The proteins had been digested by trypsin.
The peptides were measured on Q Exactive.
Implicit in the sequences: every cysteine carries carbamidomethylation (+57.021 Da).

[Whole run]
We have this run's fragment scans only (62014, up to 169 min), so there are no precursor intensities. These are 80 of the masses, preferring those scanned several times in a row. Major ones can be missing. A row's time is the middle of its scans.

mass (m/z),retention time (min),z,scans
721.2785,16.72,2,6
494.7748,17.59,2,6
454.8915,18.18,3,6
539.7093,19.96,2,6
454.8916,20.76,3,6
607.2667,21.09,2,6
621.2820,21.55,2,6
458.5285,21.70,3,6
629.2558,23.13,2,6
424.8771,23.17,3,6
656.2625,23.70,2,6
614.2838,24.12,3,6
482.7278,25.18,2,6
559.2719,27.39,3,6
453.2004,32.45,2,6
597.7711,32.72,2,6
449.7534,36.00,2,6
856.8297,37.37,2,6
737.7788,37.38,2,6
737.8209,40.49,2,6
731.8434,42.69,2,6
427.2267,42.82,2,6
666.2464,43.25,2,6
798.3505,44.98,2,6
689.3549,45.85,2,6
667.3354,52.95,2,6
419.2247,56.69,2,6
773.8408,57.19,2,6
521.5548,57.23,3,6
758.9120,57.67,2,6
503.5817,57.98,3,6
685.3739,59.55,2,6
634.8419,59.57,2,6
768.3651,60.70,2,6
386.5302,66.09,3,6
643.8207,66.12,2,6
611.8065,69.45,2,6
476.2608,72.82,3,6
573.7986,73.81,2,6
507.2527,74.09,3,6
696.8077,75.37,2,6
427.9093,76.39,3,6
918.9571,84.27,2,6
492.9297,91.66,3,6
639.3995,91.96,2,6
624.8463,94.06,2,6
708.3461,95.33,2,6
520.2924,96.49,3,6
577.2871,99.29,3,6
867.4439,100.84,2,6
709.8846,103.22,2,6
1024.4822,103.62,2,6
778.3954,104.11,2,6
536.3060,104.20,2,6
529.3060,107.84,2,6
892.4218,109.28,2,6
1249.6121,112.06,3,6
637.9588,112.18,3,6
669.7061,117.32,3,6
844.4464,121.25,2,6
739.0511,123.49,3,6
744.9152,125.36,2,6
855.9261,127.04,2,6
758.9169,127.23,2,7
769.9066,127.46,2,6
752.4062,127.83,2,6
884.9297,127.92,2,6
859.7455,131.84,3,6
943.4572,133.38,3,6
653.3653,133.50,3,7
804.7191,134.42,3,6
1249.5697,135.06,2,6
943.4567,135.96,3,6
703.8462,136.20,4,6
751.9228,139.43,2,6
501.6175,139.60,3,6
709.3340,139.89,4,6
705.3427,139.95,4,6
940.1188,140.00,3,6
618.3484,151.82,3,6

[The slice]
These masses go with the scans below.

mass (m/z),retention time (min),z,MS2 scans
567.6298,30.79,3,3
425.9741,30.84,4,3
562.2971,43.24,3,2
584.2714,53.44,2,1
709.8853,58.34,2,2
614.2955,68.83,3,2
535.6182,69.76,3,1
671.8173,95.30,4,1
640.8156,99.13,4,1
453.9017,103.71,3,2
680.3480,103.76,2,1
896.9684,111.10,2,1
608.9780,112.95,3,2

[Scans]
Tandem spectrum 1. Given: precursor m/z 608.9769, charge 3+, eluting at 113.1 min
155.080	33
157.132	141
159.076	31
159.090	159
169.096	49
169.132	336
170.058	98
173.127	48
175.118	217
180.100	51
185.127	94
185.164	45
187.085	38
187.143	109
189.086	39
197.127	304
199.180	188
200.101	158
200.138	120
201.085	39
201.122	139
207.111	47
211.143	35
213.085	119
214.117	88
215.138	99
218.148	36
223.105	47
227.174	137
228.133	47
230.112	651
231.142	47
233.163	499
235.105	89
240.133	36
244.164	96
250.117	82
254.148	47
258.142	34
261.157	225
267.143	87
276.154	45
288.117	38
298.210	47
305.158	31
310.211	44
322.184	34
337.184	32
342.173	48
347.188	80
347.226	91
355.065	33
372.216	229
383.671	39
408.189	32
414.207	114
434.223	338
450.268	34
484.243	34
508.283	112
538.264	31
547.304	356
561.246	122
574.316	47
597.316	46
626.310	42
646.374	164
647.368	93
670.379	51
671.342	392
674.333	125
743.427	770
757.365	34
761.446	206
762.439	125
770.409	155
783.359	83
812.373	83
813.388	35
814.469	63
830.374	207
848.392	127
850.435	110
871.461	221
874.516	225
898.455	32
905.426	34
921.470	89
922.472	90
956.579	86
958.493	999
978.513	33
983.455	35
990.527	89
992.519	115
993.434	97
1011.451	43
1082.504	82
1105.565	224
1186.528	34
Fragment matches:
m/z 258.14: y2-H2O
m/z 267.14: b2
m/z 276.15: y2
m/z 288.12: internal SAE
m/z 310.21: internal PVI
m/z 347.19: y3
m/z 372.22: y7++
m/z 414.21: b3
m/z 434.22: y4
m/z 547.30: y5
m/z 561.25: b4
m/z 646.37: y6
m/z 674.33: b5
m/z 743.43: y7
m/z 814.47: y8
m/z 830.37: b7-H2O
m/z 848.39: b7
m/z 983.46: a8
m/z 993.43: b8-H2O
m/z 1011.45: b8
m/z 1082.50: b9
What it could be:
1) IH(ox)FM(ox)LSSYAPVISAEK (prob. 75%)
2) none of these (prob. 25%)

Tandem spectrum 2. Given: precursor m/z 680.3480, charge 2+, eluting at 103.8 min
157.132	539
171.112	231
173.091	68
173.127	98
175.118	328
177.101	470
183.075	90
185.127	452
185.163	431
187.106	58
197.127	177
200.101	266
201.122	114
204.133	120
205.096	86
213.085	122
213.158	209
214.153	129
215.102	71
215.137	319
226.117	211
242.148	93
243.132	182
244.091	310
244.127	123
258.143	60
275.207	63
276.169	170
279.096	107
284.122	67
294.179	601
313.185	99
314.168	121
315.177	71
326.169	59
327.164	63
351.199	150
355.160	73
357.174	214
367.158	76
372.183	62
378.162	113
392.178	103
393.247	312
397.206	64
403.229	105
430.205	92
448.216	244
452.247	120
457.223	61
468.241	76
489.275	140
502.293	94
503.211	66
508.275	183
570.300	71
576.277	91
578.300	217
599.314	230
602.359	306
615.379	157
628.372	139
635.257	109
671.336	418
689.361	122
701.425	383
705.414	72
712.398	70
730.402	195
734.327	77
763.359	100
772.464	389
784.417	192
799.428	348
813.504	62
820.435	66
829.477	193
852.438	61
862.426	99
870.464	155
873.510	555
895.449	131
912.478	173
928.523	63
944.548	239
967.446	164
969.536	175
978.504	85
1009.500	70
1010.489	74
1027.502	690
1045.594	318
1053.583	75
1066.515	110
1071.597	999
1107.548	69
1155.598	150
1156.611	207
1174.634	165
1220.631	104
Fragment matches:
m/z 177.10: a2
m/z 205.10: b2
m/z 276.17: y2-H2O
m/z 294.18: y2
m/z 315.18: b3-H2O
m/z 327.16: y5-H2O++
m/z 357.17: internal DQI
m/z 372.18: internal KDQ
m/z 378.16: internal YDV
m/z 392.18: internal IYD
m/z 393.25: y3
m/z 430.21: b4-H2O
m/z 448.22: b4
m/z 508.28: y4
m/z 576.28: b5
m/z 578.30: y9++
m/z 671.34: y5
m/z 689.36: b6
m/z 784.42: y6
m/z 895.45: y7-NH3
m/z 912.48: y7
m/z 967.45: b8
m/z 1009.50: y8-H2O
m/z 1027.50: y8
m/z 1066.52: b9
m/z 1155.60: y9
m/z 1156.61: y9 isotope
What it could be:
1) GFKDQIYDVFK (prob. 99%)

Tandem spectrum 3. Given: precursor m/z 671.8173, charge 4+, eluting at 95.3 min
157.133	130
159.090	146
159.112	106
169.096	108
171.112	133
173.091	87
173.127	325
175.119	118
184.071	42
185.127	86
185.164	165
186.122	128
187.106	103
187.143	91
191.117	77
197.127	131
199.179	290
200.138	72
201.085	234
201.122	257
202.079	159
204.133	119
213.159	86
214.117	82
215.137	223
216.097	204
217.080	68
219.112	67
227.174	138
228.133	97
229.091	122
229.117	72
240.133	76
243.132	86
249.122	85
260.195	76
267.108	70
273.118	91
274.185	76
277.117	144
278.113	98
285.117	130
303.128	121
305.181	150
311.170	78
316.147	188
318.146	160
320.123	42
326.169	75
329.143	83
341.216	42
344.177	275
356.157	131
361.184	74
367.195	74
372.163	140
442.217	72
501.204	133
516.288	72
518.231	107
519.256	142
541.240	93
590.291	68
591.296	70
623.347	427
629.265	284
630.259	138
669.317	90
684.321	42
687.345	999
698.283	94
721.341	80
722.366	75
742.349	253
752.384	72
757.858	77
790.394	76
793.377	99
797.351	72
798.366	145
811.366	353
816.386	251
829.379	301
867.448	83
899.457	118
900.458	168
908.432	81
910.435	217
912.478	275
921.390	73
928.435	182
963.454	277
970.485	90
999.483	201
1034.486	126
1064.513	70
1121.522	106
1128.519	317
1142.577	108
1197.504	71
Fragment matches:
m/z 326.17: internal EIT-H2O
m/z 344.18: internal EIT
m/z 361.18: y3-H2O
m/z 372.16: b3
m/z 501.20: b4
m/z 629.27: b5
m/z 742.35: b6
m/z 811.37: b7-H2O
m/z 829.38: b7
m/z 910.44: b8-H2O
m/z 928.44: b8
m/z 999.48: b9
m/z 1128.52: b10
What it could be:
1) AYHEQLSVAEITN(deam)AVFEPASM(ox)MTK (prob. 50%)
2) none of these (prob. 50%)

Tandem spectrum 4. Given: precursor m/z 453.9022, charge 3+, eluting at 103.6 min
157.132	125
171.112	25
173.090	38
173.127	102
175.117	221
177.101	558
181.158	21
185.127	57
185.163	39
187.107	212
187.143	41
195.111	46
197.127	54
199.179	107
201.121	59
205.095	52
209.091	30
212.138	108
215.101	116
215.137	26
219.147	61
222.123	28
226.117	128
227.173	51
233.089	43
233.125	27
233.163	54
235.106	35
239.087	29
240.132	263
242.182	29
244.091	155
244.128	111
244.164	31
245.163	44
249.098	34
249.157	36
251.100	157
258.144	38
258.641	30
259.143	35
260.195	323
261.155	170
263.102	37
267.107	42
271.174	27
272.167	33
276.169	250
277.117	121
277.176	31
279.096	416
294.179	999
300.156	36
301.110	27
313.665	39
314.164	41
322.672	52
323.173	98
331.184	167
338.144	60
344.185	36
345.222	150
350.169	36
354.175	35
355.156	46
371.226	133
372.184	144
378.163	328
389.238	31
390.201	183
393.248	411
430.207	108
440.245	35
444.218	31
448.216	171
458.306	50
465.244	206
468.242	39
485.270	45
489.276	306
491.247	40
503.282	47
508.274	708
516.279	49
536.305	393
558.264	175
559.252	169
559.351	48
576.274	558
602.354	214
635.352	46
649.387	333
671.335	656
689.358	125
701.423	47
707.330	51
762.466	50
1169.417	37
Same neutral mass as scan 2, in a different charge state and at about the same time. The peaks in common include scan 2's b2, b4, b5, b6, y2, y3, y4 and y5.
Fragment matches:
m/z 177.10: a2
m/z 197.13: y3++
m/z 205.10: b2
m/z 276.17: y2-H2O
m/z 294.18: y2
m/z 372.18: internal KDQ
m/z 378.16: internal YDV
m/z 393.25: y3
m/z 430.21: b4-H2O
m/z 448.22: b4
m/z 485.27: internal KDQI
m/z 491.25: y4-NH3
m/z 508.27: y4
m/z 558.26: b5-H2O
m/z 559.25: b5-NH3
m/z 576.27: b5
m/z 671.34: y5
m/z 689.36: b6
What it could be:
1) GFKDQIYDVFK (prob. 99%)

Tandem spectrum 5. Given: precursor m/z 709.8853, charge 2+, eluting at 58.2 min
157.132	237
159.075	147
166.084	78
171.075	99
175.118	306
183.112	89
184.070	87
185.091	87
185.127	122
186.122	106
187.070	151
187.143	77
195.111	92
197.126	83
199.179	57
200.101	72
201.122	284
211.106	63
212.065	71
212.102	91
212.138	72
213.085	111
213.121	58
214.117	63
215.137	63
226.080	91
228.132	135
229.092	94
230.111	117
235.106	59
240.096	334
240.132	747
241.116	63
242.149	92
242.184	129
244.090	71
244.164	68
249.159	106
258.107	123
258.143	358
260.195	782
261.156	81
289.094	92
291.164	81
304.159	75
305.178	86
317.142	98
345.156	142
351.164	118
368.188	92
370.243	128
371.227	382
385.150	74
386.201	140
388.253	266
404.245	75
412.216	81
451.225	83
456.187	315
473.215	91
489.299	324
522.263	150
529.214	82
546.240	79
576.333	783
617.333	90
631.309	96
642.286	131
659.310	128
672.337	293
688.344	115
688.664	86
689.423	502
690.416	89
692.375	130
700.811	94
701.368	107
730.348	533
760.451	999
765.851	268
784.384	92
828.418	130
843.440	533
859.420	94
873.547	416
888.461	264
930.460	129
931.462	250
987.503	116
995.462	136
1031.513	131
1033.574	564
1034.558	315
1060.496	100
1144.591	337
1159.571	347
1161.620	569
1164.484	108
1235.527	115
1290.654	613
Fragment matches:
m/z 157.13: internal LA-CO
m/z 183.11: internal LS-H2O
m/z 185.13: internal LA
m/z 201.12: internal LS
m/z 212.10: internal TQ-H2O
m/z 230.11: internal TQ
m/z 240.10: internal EQ-H2O
m/z 240.13: b2-H2O
m/z 241.12: b2-NH3
m/z 242.15: internal QL
m/z 242.18: y2-H2O
m/z 258.11: internal EQ
m/z 258.14: b2
m/z 260.20: y2
m/z 289.09: internal QC
m/z 317.14: internal STQ
m/z 345.16: internal CLA
m/z 368.19: b3-H2O
m/z 370.24: y3-H2O
m/z 371.23: y3-NH3
m/z 386.20: b3
m/z 388.25: y3
m/z 473.22: internal QCLA
m/z 489.30: y4
m/z 576.33: y5
m/z 642.29: b5-NH3
m/z 659.31: b5
m/z 689.42: y6
m/z 701.37: precursor-NH3++
m/z 730.35: b6
m/z 760.45: y7
m/z 843.44: b7
m/z 873.55: y8
m/z 930.46: b8
m/z 1031.51: b9
m/z 1033.57: y9
m/z 1144.59: y10-NH3
m/z 1159.57: b10
m/z 1161.62: y10
m/z 1290.65: y11
What it could be:
1) KEQCLALSTQLK (prob. 99%)

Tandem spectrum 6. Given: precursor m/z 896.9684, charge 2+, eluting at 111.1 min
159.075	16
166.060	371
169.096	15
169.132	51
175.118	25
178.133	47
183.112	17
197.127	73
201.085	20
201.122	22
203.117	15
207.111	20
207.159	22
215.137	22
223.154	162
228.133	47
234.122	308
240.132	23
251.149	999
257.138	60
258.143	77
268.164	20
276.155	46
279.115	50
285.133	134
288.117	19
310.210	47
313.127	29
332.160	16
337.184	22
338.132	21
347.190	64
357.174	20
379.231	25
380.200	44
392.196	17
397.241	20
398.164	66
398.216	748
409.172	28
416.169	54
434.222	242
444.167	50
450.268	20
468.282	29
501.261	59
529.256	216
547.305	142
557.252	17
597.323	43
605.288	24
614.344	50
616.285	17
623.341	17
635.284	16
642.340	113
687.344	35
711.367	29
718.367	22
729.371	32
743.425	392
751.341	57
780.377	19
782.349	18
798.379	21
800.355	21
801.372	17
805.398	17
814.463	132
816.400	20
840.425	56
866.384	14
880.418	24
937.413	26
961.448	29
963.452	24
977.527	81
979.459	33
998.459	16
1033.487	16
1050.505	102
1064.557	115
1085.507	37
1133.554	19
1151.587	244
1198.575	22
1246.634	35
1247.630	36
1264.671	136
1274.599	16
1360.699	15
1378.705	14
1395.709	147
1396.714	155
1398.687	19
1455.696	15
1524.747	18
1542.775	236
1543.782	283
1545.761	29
Fragment matches:
m/z 159.08: internal SA
m/z 169.10: internal AP
m/z 169.13: internal PV-CO
m/z 183.11: internal LS-H2O
m/z 197.13: internal PV
m/z 201.09: internal AE
m/z 201.12: internal LS
m/z 223.15: a2
m/z 251.15: b2
m/z 257.14: internal HF-CO
m/z 258.14: y2-H2O
m/z 268.16: internal APV
m/z 276.16: y2
m/z 279.12: internal FM
m/z 285.13: internal HF
m/z 288.12: internal SAE
m/z 310.21: internal PVI
m/z 332.16: internal MLS
m/z 338.13: internal SSY
m/z 347.19: y3
m/z 392.20: internal FML
m/z 397.24: internal PVIS
m/z 398.22: b3
m/z 409.17: internal SSYA
m/z 416.17: internal HFM
m/z 434.22: y4
m/z 468.28: internal PVISA
m/z 501.26: a4
m/z 529.26: b4
m/z 547.31: y5
m/z 597.32: internal PVISAE
m/z 614.34: a5
m/z 642.34: b5
m/z 711.37: b6-H2O
m/z 729.37: b6
m/z 743.43: y7
m/z 814.46: y8
m/z 816.40: b7
m/z 840.43: y15++
m/z 961.45: b8-H2O
m/z 977.53: y9
m/z 979.46: b8
m/z 1050.51: b9
m/z 1064.56: y10
m/z 1151.59: y11
m/z 1264.67: y12
m/z 1395.71: y13
m/z 1396.71: y13 isotope
m/z 1542.78: y14
m/z 1543.78: y14 isotope
What it could be:
1) IHFMLSSYAPVISAEK (prob. 99%)

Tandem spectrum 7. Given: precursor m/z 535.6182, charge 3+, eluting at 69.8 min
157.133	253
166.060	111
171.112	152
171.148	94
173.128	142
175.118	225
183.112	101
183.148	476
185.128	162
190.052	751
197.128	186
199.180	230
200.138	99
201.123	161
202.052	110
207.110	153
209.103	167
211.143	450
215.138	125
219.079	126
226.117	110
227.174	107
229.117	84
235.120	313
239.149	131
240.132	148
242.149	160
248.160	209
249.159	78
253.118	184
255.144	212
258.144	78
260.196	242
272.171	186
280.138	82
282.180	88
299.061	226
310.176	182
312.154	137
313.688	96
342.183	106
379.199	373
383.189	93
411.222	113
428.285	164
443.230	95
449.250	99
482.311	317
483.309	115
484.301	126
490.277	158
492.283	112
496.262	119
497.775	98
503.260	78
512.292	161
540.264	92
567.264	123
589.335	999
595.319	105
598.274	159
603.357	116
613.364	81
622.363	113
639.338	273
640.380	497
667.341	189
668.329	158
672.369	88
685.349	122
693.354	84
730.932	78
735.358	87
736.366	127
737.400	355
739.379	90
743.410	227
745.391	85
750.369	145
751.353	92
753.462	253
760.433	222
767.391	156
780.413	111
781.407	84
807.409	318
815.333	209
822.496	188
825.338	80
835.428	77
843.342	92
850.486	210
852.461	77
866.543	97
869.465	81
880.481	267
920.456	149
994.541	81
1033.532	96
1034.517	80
Fragment matches:
m/z 240.13: b2-H2O
m/z 248.16: y2
m/z 258.14: b2
m/z 312.15: b3-NH3
m/z 379.20: y3
m/z 492.28: y4
m/z 589.34: y5
m/z 672.37: y6-CH4SO
m/z 736.37: y6
m/z 743.41: y7-CH4SO
m/z 780.41: b7-H2O
m/z 781.41: b7-NH3
m/z 807.41: y7
m/z 869.47: b8
m/z 1034.52: y9
What it could be:
1) Q(deam)KALEQVAM(ox)PIMTK (prob. 45%)
2) QKALEQ(deam)VAM(ox)PIMTK (prob. 30%)
3) none of these (prob. 25%)

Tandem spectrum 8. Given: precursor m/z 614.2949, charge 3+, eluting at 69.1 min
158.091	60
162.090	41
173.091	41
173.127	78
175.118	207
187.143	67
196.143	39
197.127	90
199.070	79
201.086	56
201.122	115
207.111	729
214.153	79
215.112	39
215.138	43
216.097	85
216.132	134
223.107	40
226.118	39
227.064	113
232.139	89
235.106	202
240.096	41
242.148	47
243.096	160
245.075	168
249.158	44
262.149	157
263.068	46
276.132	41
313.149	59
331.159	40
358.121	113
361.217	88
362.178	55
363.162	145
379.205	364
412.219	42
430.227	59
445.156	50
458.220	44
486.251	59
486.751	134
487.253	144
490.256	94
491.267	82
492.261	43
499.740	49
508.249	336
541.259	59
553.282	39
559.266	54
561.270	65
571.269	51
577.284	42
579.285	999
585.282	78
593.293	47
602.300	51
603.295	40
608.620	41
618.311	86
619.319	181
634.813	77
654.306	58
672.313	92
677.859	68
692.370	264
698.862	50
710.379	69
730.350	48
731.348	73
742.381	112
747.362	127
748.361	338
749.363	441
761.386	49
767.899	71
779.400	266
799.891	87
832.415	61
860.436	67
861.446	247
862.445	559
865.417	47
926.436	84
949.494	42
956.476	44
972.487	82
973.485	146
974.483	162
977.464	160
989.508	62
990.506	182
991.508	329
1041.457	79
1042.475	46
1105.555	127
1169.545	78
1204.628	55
Fragment matches:
m/z 158.09: y1-NH3
m/z 175.12: y1
m/z 215.11: y2-NH3
m/z 232.14: y2
m/z 243.10: b2
m/z 313.15: internal DSK-H2O
m/z 331.16: internal DSK
m/z 358.12: b3
m/z 362.18: y3-NH3
m/z 379.21: y3
m/z 430.23: internal DSKV
m/z 445.16: b4
m/z 458.22: b8++
m/z 508.25: y4
m/z 553.28: y10-CH4SO++
m/z 561.27: y5-H2O
m/z 579.29: y5
m/z 585.28: y10++
m/z 608.62: precursor-NH3+++
m/z 634.81: y11++
m/z 654.31: b6-H2O
m/z 672.31: b6
m/z 692.37: y6
m/z 698.86: y12++
m/z 710.38: y13-CH4SO++
m/z 742.38: y13++
m/z 761.39: y7-H2O
m/z 779.40: y7
m/z 799.89: y14++
m/z 926.44: y8
m/z 977.46: y9-CH4SO
m/z 1041.46: y9
m/z 1105.56: y10-CH4SO
m/z 1169.55: y10
m/z 1204.63: y11-CH4SO
What it could be:
1) (ac)-AEDSKVKDM(ox)SLAEFGR (prob. 99%)

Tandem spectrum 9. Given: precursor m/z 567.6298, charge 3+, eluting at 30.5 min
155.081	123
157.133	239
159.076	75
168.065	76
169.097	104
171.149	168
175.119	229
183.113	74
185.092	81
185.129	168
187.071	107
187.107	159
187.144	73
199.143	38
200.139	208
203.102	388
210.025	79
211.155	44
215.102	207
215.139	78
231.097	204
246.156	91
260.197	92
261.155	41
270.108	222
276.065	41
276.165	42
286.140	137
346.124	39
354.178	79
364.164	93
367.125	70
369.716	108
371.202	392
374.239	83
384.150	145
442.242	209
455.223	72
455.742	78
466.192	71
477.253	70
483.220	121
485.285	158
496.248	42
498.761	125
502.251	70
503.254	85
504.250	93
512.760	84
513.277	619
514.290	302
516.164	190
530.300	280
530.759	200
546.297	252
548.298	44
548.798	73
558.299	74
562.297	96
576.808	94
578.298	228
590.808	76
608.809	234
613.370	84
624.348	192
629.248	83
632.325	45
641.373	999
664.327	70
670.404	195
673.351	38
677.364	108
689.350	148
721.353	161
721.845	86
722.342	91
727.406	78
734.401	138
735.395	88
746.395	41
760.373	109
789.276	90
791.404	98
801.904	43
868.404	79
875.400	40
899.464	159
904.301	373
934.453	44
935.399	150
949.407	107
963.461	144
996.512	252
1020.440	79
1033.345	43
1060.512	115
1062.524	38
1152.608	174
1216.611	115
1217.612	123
Fragment matches:
m/z 260.20: y2
m/z 270.11: internal PGD
m/z 286.14: internal VDA
m/z 354.18: b3-NH3
m/z 369.72: b7++
m/z 371.20: b3
m/z 374.24: y3
m/z 384.15: internal PGDN
m/z 442.24: b4
m/z 455.74: b9++
m/z 483.22: internal PGDNV
m/z 485.29: a5
m/z 496.25: b5-NH3
m/z 498.76: y10-CH4SO++
m/z 504.25: y4-NH3
m/z 512.76: b10++
m/z 513.28: b5
m/z 530.76: y10++
m/z 546.30: precursor-CH4SO+++
m/z 562.30: b11++
m/z 578.30: y5
m/z 590.81: b12++
m/z 613.37: y6-CH4SO
m/z 624.35: b6-NH3
m/z 641.37: b6
m/z 664.33: b13++
m/z 677.36: y6
m/z 721.35: b14++
m/z 727.41: y7-CH4SO
m/z 791.40: y7
m/z 899.46: y9-CH4SO
m/z 963.46: y9
m/z 996.51: y10-CH4SO
m/z 1060.51: y10
What it could be:
1) RVDAAKPGDNVGM(ox)NIK (prob. 99%)

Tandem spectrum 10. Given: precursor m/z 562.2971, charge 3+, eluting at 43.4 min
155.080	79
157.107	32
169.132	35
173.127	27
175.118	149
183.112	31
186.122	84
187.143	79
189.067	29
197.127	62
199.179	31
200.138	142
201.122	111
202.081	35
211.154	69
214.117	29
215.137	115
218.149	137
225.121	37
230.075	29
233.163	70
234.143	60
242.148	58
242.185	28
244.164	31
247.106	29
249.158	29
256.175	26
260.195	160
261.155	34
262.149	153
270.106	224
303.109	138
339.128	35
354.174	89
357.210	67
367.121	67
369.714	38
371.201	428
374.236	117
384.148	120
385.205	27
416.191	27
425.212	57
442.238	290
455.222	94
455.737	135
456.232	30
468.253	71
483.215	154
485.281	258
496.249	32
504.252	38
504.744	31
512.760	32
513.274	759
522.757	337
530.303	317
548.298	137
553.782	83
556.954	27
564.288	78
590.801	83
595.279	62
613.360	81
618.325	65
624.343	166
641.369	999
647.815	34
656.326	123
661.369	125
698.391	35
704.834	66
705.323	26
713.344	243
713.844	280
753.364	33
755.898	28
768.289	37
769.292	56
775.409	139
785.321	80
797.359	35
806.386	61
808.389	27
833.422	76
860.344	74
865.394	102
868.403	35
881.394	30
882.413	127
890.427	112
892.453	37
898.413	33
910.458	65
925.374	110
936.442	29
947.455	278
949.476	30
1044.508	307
Compared with scan 9, the neutral mass is about 16.00 Da lighter. Recurring here: that scan's b5, b6, b7++, b9++, b10++, b12++, y2 and y3. Moved by the same mass, divided by the ion's charge: scan 9's b13++ to 656.33, b14++ to 713.34, y6 to 661.37, y7 to 775.41, y9 to 947.46.
Fragment matches:
m/z 155.08: internal PG
m/z 186.12: internal NV-CO
m/z 189.07: internal GM
m/z 200.14: internal AK
m/z 202.08: internal DN-CO
m/z 214.12: internal NV
m/z 230.08: internal DN
m/z 242.19: y2-H2O
m/z 256.18: b2
m/z 260.20: y2
m/z 270.11: internal PGD
m/z 303.11: internal GMN
m/z 354.17: b3-NH3
m/z 357.21: y3-NH3
m/z 369.71: b7++
m/z 371.20: b3
m/z 374.24: y3
m/z 384.15: internal PGDN
m/z 416.19: internal GMNI
m/z 425.21: b4-NH3
m/z 442.24: b4
m/z 455.74: b9++
m/z 483.22: internal PGDNV
m/z 485.28: a5
m/z 496.25: b5-NH3
m/z 512.76: b10++
m/z 513.27: b5
m/z 522.76: y10++
m/z 553.78: b11-NH3++
m/z 590.80: b12++
m/z 624.34: b6-NH3
m/z 641.37: b6
m/z 647.82: b13-NH3++
m/z 656.33: b13++
m/z 661.37: y6
m/z 704.83: b14-NH3++
m/z 713.34: b14++
m/z 713.84: b14++ isotope
m/z 775.41: y7
m/z 890.43: y8
m/z 892.45: b9-H2O
m/z 947.46: y9
m/z 1044.51: y10
What it could be:
1) RVDAAKPGDNVGMNIK (prob. 99%)

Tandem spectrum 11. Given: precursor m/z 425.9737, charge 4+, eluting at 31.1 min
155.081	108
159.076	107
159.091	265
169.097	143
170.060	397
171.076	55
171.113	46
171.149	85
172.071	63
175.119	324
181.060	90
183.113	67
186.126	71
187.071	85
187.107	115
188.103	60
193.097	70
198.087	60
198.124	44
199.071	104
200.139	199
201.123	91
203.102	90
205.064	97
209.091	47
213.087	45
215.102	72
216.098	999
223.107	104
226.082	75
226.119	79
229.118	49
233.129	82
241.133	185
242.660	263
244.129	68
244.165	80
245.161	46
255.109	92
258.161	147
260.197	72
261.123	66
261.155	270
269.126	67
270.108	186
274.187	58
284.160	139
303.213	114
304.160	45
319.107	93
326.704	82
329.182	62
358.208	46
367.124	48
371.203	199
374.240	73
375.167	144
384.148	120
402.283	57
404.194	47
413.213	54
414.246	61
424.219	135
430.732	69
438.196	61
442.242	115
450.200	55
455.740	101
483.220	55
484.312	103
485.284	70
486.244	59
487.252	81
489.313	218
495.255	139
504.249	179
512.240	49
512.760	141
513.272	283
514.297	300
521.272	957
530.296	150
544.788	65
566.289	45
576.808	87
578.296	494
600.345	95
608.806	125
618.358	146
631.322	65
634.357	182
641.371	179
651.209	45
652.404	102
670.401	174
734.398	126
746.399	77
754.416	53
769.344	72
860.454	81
The same neutral mass as scan 9, in a different charge state. Recurring here: that scan's b4, b5, b6, b9++, b10++, y2, y3 and y5.
Fragment matches:
m/z 260.20: y2
m/z 270.11: internal PGD
m/z 304.16: b9+++
m/z 319.11: internal GM(ox)N
m/z 371.20: b3
m/z 374.24: y3
m/z 375.17: internal M(ox)NI
m/z 384.15: internal PGDN
m/z 414.25: a4
m/z 442.24: b4
m/z 455.74: b9++
m/z 483.22: internal PGDNV
m/z 485.28: a5
m/z 504.25: y4-NH3
m/z 512.76: b10++
m/z 513.27: b5
m/z 514.30: y5-CH4SO
m/z 521.27: y4
m/z 578.30: y5
m/z 641.37: b6
What it could be:
1) RVDAAKPGDNVGM(ox)NIK (prob. 99%)

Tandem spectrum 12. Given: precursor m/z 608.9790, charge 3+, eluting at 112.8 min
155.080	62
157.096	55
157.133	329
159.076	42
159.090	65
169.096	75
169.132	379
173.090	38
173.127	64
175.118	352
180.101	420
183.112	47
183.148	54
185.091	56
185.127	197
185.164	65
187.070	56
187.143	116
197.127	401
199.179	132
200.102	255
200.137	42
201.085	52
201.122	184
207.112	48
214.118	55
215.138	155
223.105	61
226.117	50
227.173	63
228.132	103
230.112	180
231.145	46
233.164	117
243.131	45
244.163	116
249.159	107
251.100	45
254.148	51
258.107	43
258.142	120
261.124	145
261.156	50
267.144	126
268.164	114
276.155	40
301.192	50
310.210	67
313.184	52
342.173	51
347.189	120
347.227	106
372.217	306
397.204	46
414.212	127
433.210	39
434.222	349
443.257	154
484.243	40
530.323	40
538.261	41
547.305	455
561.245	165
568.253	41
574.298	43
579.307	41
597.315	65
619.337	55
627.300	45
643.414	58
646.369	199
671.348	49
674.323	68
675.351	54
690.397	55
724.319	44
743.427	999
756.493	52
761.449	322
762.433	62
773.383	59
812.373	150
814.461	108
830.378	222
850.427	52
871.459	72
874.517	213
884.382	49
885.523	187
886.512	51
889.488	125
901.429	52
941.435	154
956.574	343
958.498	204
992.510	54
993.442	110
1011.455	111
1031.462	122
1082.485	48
Compared with scan 6, this peptide measures about 31.99 Da heavier. Recurring here: scan 6's y2, y3, y4, y5, y7 and y8. Moved by the same mass: that scan's b4 to 561.25, b5 to 674.32, b8 to 1011.46, b9 to 1082.49.
Fragment matches:
m/z 258.14: y2-H2O
m/z 267.14: b2
m/z 268.16: internal APV
m/z 276.16: y2
m/z 310.21: internal PVI
m/z 347.19: y3
m/z 372.22: y7++
m/z 414.21: b3
m/z 434.22: y4
m/z 547.31: y5
m/z 561.25: b4
m/z 646.37: y6
m/z 674.32: b5
m/z 743.43: y7
m/z 814.46: y8
m/z 830.38: b7-H2O
m/z 993.44: b8-H2O
m/z 1011.46: b8
m/z 1082.49: b9
What it could be:
1) IH(ox)FM(ox)LSSYAPVISAEK (prob. 75%)
2) none of these (prob. 25%)

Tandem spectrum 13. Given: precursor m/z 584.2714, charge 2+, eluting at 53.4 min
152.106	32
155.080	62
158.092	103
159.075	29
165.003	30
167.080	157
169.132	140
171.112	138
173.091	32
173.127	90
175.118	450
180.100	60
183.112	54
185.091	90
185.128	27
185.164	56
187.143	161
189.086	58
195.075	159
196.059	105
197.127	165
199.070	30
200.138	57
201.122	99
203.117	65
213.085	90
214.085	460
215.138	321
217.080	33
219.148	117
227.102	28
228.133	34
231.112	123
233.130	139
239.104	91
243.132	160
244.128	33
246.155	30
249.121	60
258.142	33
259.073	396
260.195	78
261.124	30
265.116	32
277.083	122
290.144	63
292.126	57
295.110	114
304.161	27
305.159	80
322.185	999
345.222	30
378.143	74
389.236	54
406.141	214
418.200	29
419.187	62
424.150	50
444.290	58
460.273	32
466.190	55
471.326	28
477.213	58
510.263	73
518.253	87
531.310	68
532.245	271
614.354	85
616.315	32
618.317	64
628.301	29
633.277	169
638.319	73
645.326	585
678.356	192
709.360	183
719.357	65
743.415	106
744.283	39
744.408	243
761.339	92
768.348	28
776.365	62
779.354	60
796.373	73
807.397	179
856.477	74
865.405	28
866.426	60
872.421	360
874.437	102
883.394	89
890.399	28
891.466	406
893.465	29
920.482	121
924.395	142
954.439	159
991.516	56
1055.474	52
Fragment matches:
m/z 158.09: y1-NH3
m/z 175.12: y1
m/z 215.14: a2
m/z 243.13: b2
m/z 290.14: y2
m/z 419.19: y3
m/z 518.25: y4
m/z 633.28: y5
m/z 761.34: y6
m/z 924.40: y7
What it could be:
1) ELYQDVEDR as its M+1 isotope (prob. 90%)

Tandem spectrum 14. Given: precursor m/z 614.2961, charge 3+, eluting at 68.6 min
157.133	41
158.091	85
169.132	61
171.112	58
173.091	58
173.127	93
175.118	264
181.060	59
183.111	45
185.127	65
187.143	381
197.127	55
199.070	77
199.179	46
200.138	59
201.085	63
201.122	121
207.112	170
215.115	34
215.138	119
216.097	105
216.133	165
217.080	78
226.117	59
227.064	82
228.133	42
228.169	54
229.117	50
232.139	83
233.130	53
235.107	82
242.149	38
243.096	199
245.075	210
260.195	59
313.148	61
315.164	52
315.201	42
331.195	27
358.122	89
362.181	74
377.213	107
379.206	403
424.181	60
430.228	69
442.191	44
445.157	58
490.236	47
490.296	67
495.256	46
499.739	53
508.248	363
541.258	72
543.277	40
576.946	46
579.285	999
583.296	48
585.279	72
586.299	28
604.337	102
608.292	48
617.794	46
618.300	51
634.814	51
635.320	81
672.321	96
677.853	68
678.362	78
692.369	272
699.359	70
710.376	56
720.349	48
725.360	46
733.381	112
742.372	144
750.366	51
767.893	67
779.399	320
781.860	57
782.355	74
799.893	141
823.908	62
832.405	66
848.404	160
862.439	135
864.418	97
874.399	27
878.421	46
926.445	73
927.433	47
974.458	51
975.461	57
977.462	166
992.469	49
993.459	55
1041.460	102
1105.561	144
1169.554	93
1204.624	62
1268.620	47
The same precursor as scan 8 and at about the same time. Shared peaks include scan 8's y6, y7, y9, y10, y10++, y11++, y13++ and y14++.
Fragment matches:
m/z 157.13: internal LA-CO
m/z 158.09: y1-NH3
m/z 173.09: internal AE-CO
m/z 173.13: internal SL-CO
m/z 175.12: y1
m/z 183.11: internal SL-H2O
m/z 185.13: internal LA
m/z 201.09: internal AE
m/z 201.12: internal SL
m/z 215.12: y2-NH3
m/z 216.13: internal SK
m/z 217.08: internal ED-CO
m/z 227.06: internal ED-H2O
m/z 228.17: internal KV
m/z 232.14: y2
m/z 243.10: b2
m/z 245.08: internal ED
m/z 315.20: internal SKV
m/z 358.12: b3
m/z 362.18: y3-NH3
m/z 379.21: y3
m/z 430.23: internal DSKV
m/z 445.16: b4
m/z 490.24: y4-H2O
m/z 495.26: y13+++
m/z 508.25: y4
m/z 579.29: y5
m/z 585.28: y10++
m/z 608.29: precursor-H2O+++
m/z 634.81: y11++
m/z 672.32: b6
m/z 692.37: y6
m/z 710.38: y13-CH4SO++
m/z 742.37: y13++
m/z 767.89: y14-CH4SO++
m/z 779.40: y7
m/z 799.89: y14++
m/z 862.44: y8-CH4SO
m/z 864.42: y15++
m/z 977.46: y9-CH4SO
m/z 1041.46: y9
m/z 1105.56: y10-CH4SO
m/z 1169.55: y10
m/z 1204.62: y11-CH4SO
m/z 1268.62: y11
What it could be:
1) (ac)-AEDSKVKDM(ox)SLAEFGR (prob. 99%)

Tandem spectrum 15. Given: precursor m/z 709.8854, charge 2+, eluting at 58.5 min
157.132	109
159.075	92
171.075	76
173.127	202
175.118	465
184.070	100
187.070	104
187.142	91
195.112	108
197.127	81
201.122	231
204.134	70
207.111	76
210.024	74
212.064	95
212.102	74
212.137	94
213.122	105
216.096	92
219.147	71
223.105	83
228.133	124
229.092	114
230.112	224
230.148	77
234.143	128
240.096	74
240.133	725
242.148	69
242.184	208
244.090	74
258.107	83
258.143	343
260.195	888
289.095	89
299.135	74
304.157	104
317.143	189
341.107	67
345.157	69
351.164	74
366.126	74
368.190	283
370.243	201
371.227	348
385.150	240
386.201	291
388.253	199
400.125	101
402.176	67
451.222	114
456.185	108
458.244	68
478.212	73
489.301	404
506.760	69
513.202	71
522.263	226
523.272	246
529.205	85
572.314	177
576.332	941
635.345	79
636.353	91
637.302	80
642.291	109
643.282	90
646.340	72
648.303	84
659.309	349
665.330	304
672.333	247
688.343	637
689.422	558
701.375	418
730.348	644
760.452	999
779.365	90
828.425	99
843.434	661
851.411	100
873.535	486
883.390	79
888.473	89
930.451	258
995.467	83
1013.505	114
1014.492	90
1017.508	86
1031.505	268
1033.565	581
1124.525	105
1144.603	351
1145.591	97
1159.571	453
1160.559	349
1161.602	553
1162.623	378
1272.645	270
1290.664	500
The same precursor as scan 5 and at about the same time. Shared peaks include that scan's y2, y3, y4, y5, y7, y8, y9 and y11.
Fragment matches:
m/z 173.13: internal LS-CO
m/z 201.12: internal LS
m/z 212.10: internal TQ-H2O
m/z 230.11: internal TQ
m/z 230.15: a2
m/z 240.10: internal EQ-H2O
m/z 240.13: b2-H2O
m/z 242.15: internal QL
m/z 242.18: y2-H2O
m/z 258.11: internal EQ
m/z 258.14: b2
m/z 260.20: y2
m/z 289.10: internal QC
m/z 299.14: internal STQ-H2O
m/z 317.14: internal STQ
m/z 345.16: internal CLA
m/z 368.19: b3-H2O
m/z 370.24: y3-H2O
m/z 371.23: y3-NH3
m/z 386.20: b3
m/z 388.25: y3
m/z 402.18: internal QCL
m/z 489.30: y4
m/z 529.21: b4-NH3
m/z 572.31: y10-H2O++
m/z 576.33: y5
m/z 642.29: b5-NH3
m/z 659.31: b5
m/z 701.38: precursor-NH3++
m/z 730.35: b6
m/z 760.45: y7
m/z 843.43: b7
m/z 873.54: y8
m/z 1013.51: b9-H2O
m/z 1014.49: b9-NH3
m/z 1031.51: b9
m/z 1033.57: y9
m/z 1144.60: y10-NH3
m/z 1159.57: b10
m/z 1272.65: b11
m/z 1290.66: y11
What it could be:
1) KEQCLALSTQLK (prob. 99%)

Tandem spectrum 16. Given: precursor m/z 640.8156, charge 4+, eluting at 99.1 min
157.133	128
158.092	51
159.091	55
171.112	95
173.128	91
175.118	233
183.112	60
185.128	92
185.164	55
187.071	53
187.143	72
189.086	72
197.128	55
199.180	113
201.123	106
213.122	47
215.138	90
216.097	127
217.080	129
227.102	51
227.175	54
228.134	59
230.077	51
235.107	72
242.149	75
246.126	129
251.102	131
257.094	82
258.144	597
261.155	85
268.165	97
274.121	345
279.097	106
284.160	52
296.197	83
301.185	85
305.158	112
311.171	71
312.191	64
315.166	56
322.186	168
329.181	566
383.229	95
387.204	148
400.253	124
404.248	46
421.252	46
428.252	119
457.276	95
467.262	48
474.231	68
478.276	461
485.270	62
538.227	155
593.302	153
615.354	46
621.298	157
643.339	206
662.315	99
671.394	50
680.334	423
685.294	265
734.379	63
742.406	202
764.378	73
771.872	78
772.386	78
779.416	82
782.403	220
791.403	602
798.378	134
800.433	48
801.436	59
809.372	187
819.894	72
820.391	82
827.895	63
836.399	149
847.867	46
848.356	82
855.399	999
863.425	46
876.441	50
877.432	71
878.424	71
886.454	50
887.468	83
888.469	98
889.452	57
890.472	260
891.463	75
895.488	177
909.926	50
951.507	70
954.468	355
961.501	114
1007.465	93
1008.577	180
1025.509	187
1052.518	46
Fragment matches:
m/z 158.09: y1-NH3
m/z 175.12: y1
m/z 183.11: b2-NH3
m/z 305.16: y2-NH3
m/z 311.17: b3-NH3
m/z 322.19: y2
m/z 421.25: y3
m/z 478.28: y4
m/z 593.30: y5
m/z 662.32: y6-H2O
m/z 680.33: y6
m/z 771.87: y13++
m/z 809.37: y7
m/z 819.89: b14++
m/z 820.39: b14++ isotope
m/z 827.90: y14-NH3++
m/z 836.40: y14++
m/z 876.44: b15++
m/z 889.45: b8
What it could be:
1) KAQLGEVM(diox)EFDRTTLESDGVFR (prob. 40%)
2) none of these (prob. 60%)

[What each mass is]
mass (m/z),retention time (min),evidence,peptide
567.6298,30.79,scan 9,RVDAAKPGDNVGM(ox)NIK
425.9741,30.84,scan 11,RVDAAKPGDNVGM(ox)NIK
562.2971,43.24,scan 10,RVDAAKPGDNVGMNIK
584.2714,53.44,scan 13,ELYQDVEDR as its M+1 isotope
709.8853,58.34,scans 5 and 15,KEQCLALSTQLK
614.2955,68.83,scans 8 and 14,(ac)-AEDSKVKDM(ox)SLAEFGR
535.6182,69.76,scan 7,Q(deam)KALEQVAM(ox)PIMTK (only a guess)
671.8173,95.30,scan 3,AYHEQLSVAEITN(deam)AVFEPASM(ox)MTK (only a guess)
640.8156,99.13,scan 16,KAQLGEVM(diox)EFDRTTLESDGVFR (only a guess)
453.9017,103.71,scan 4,GFKDQIYDVFK
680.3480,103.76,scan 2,GFKDQIYDVFK
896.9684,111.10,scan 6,IHFMLSSYAPVISAEK
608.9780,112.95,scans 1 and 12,IH(ox)FM(ox)LSSYAPVISAEK (uncertain)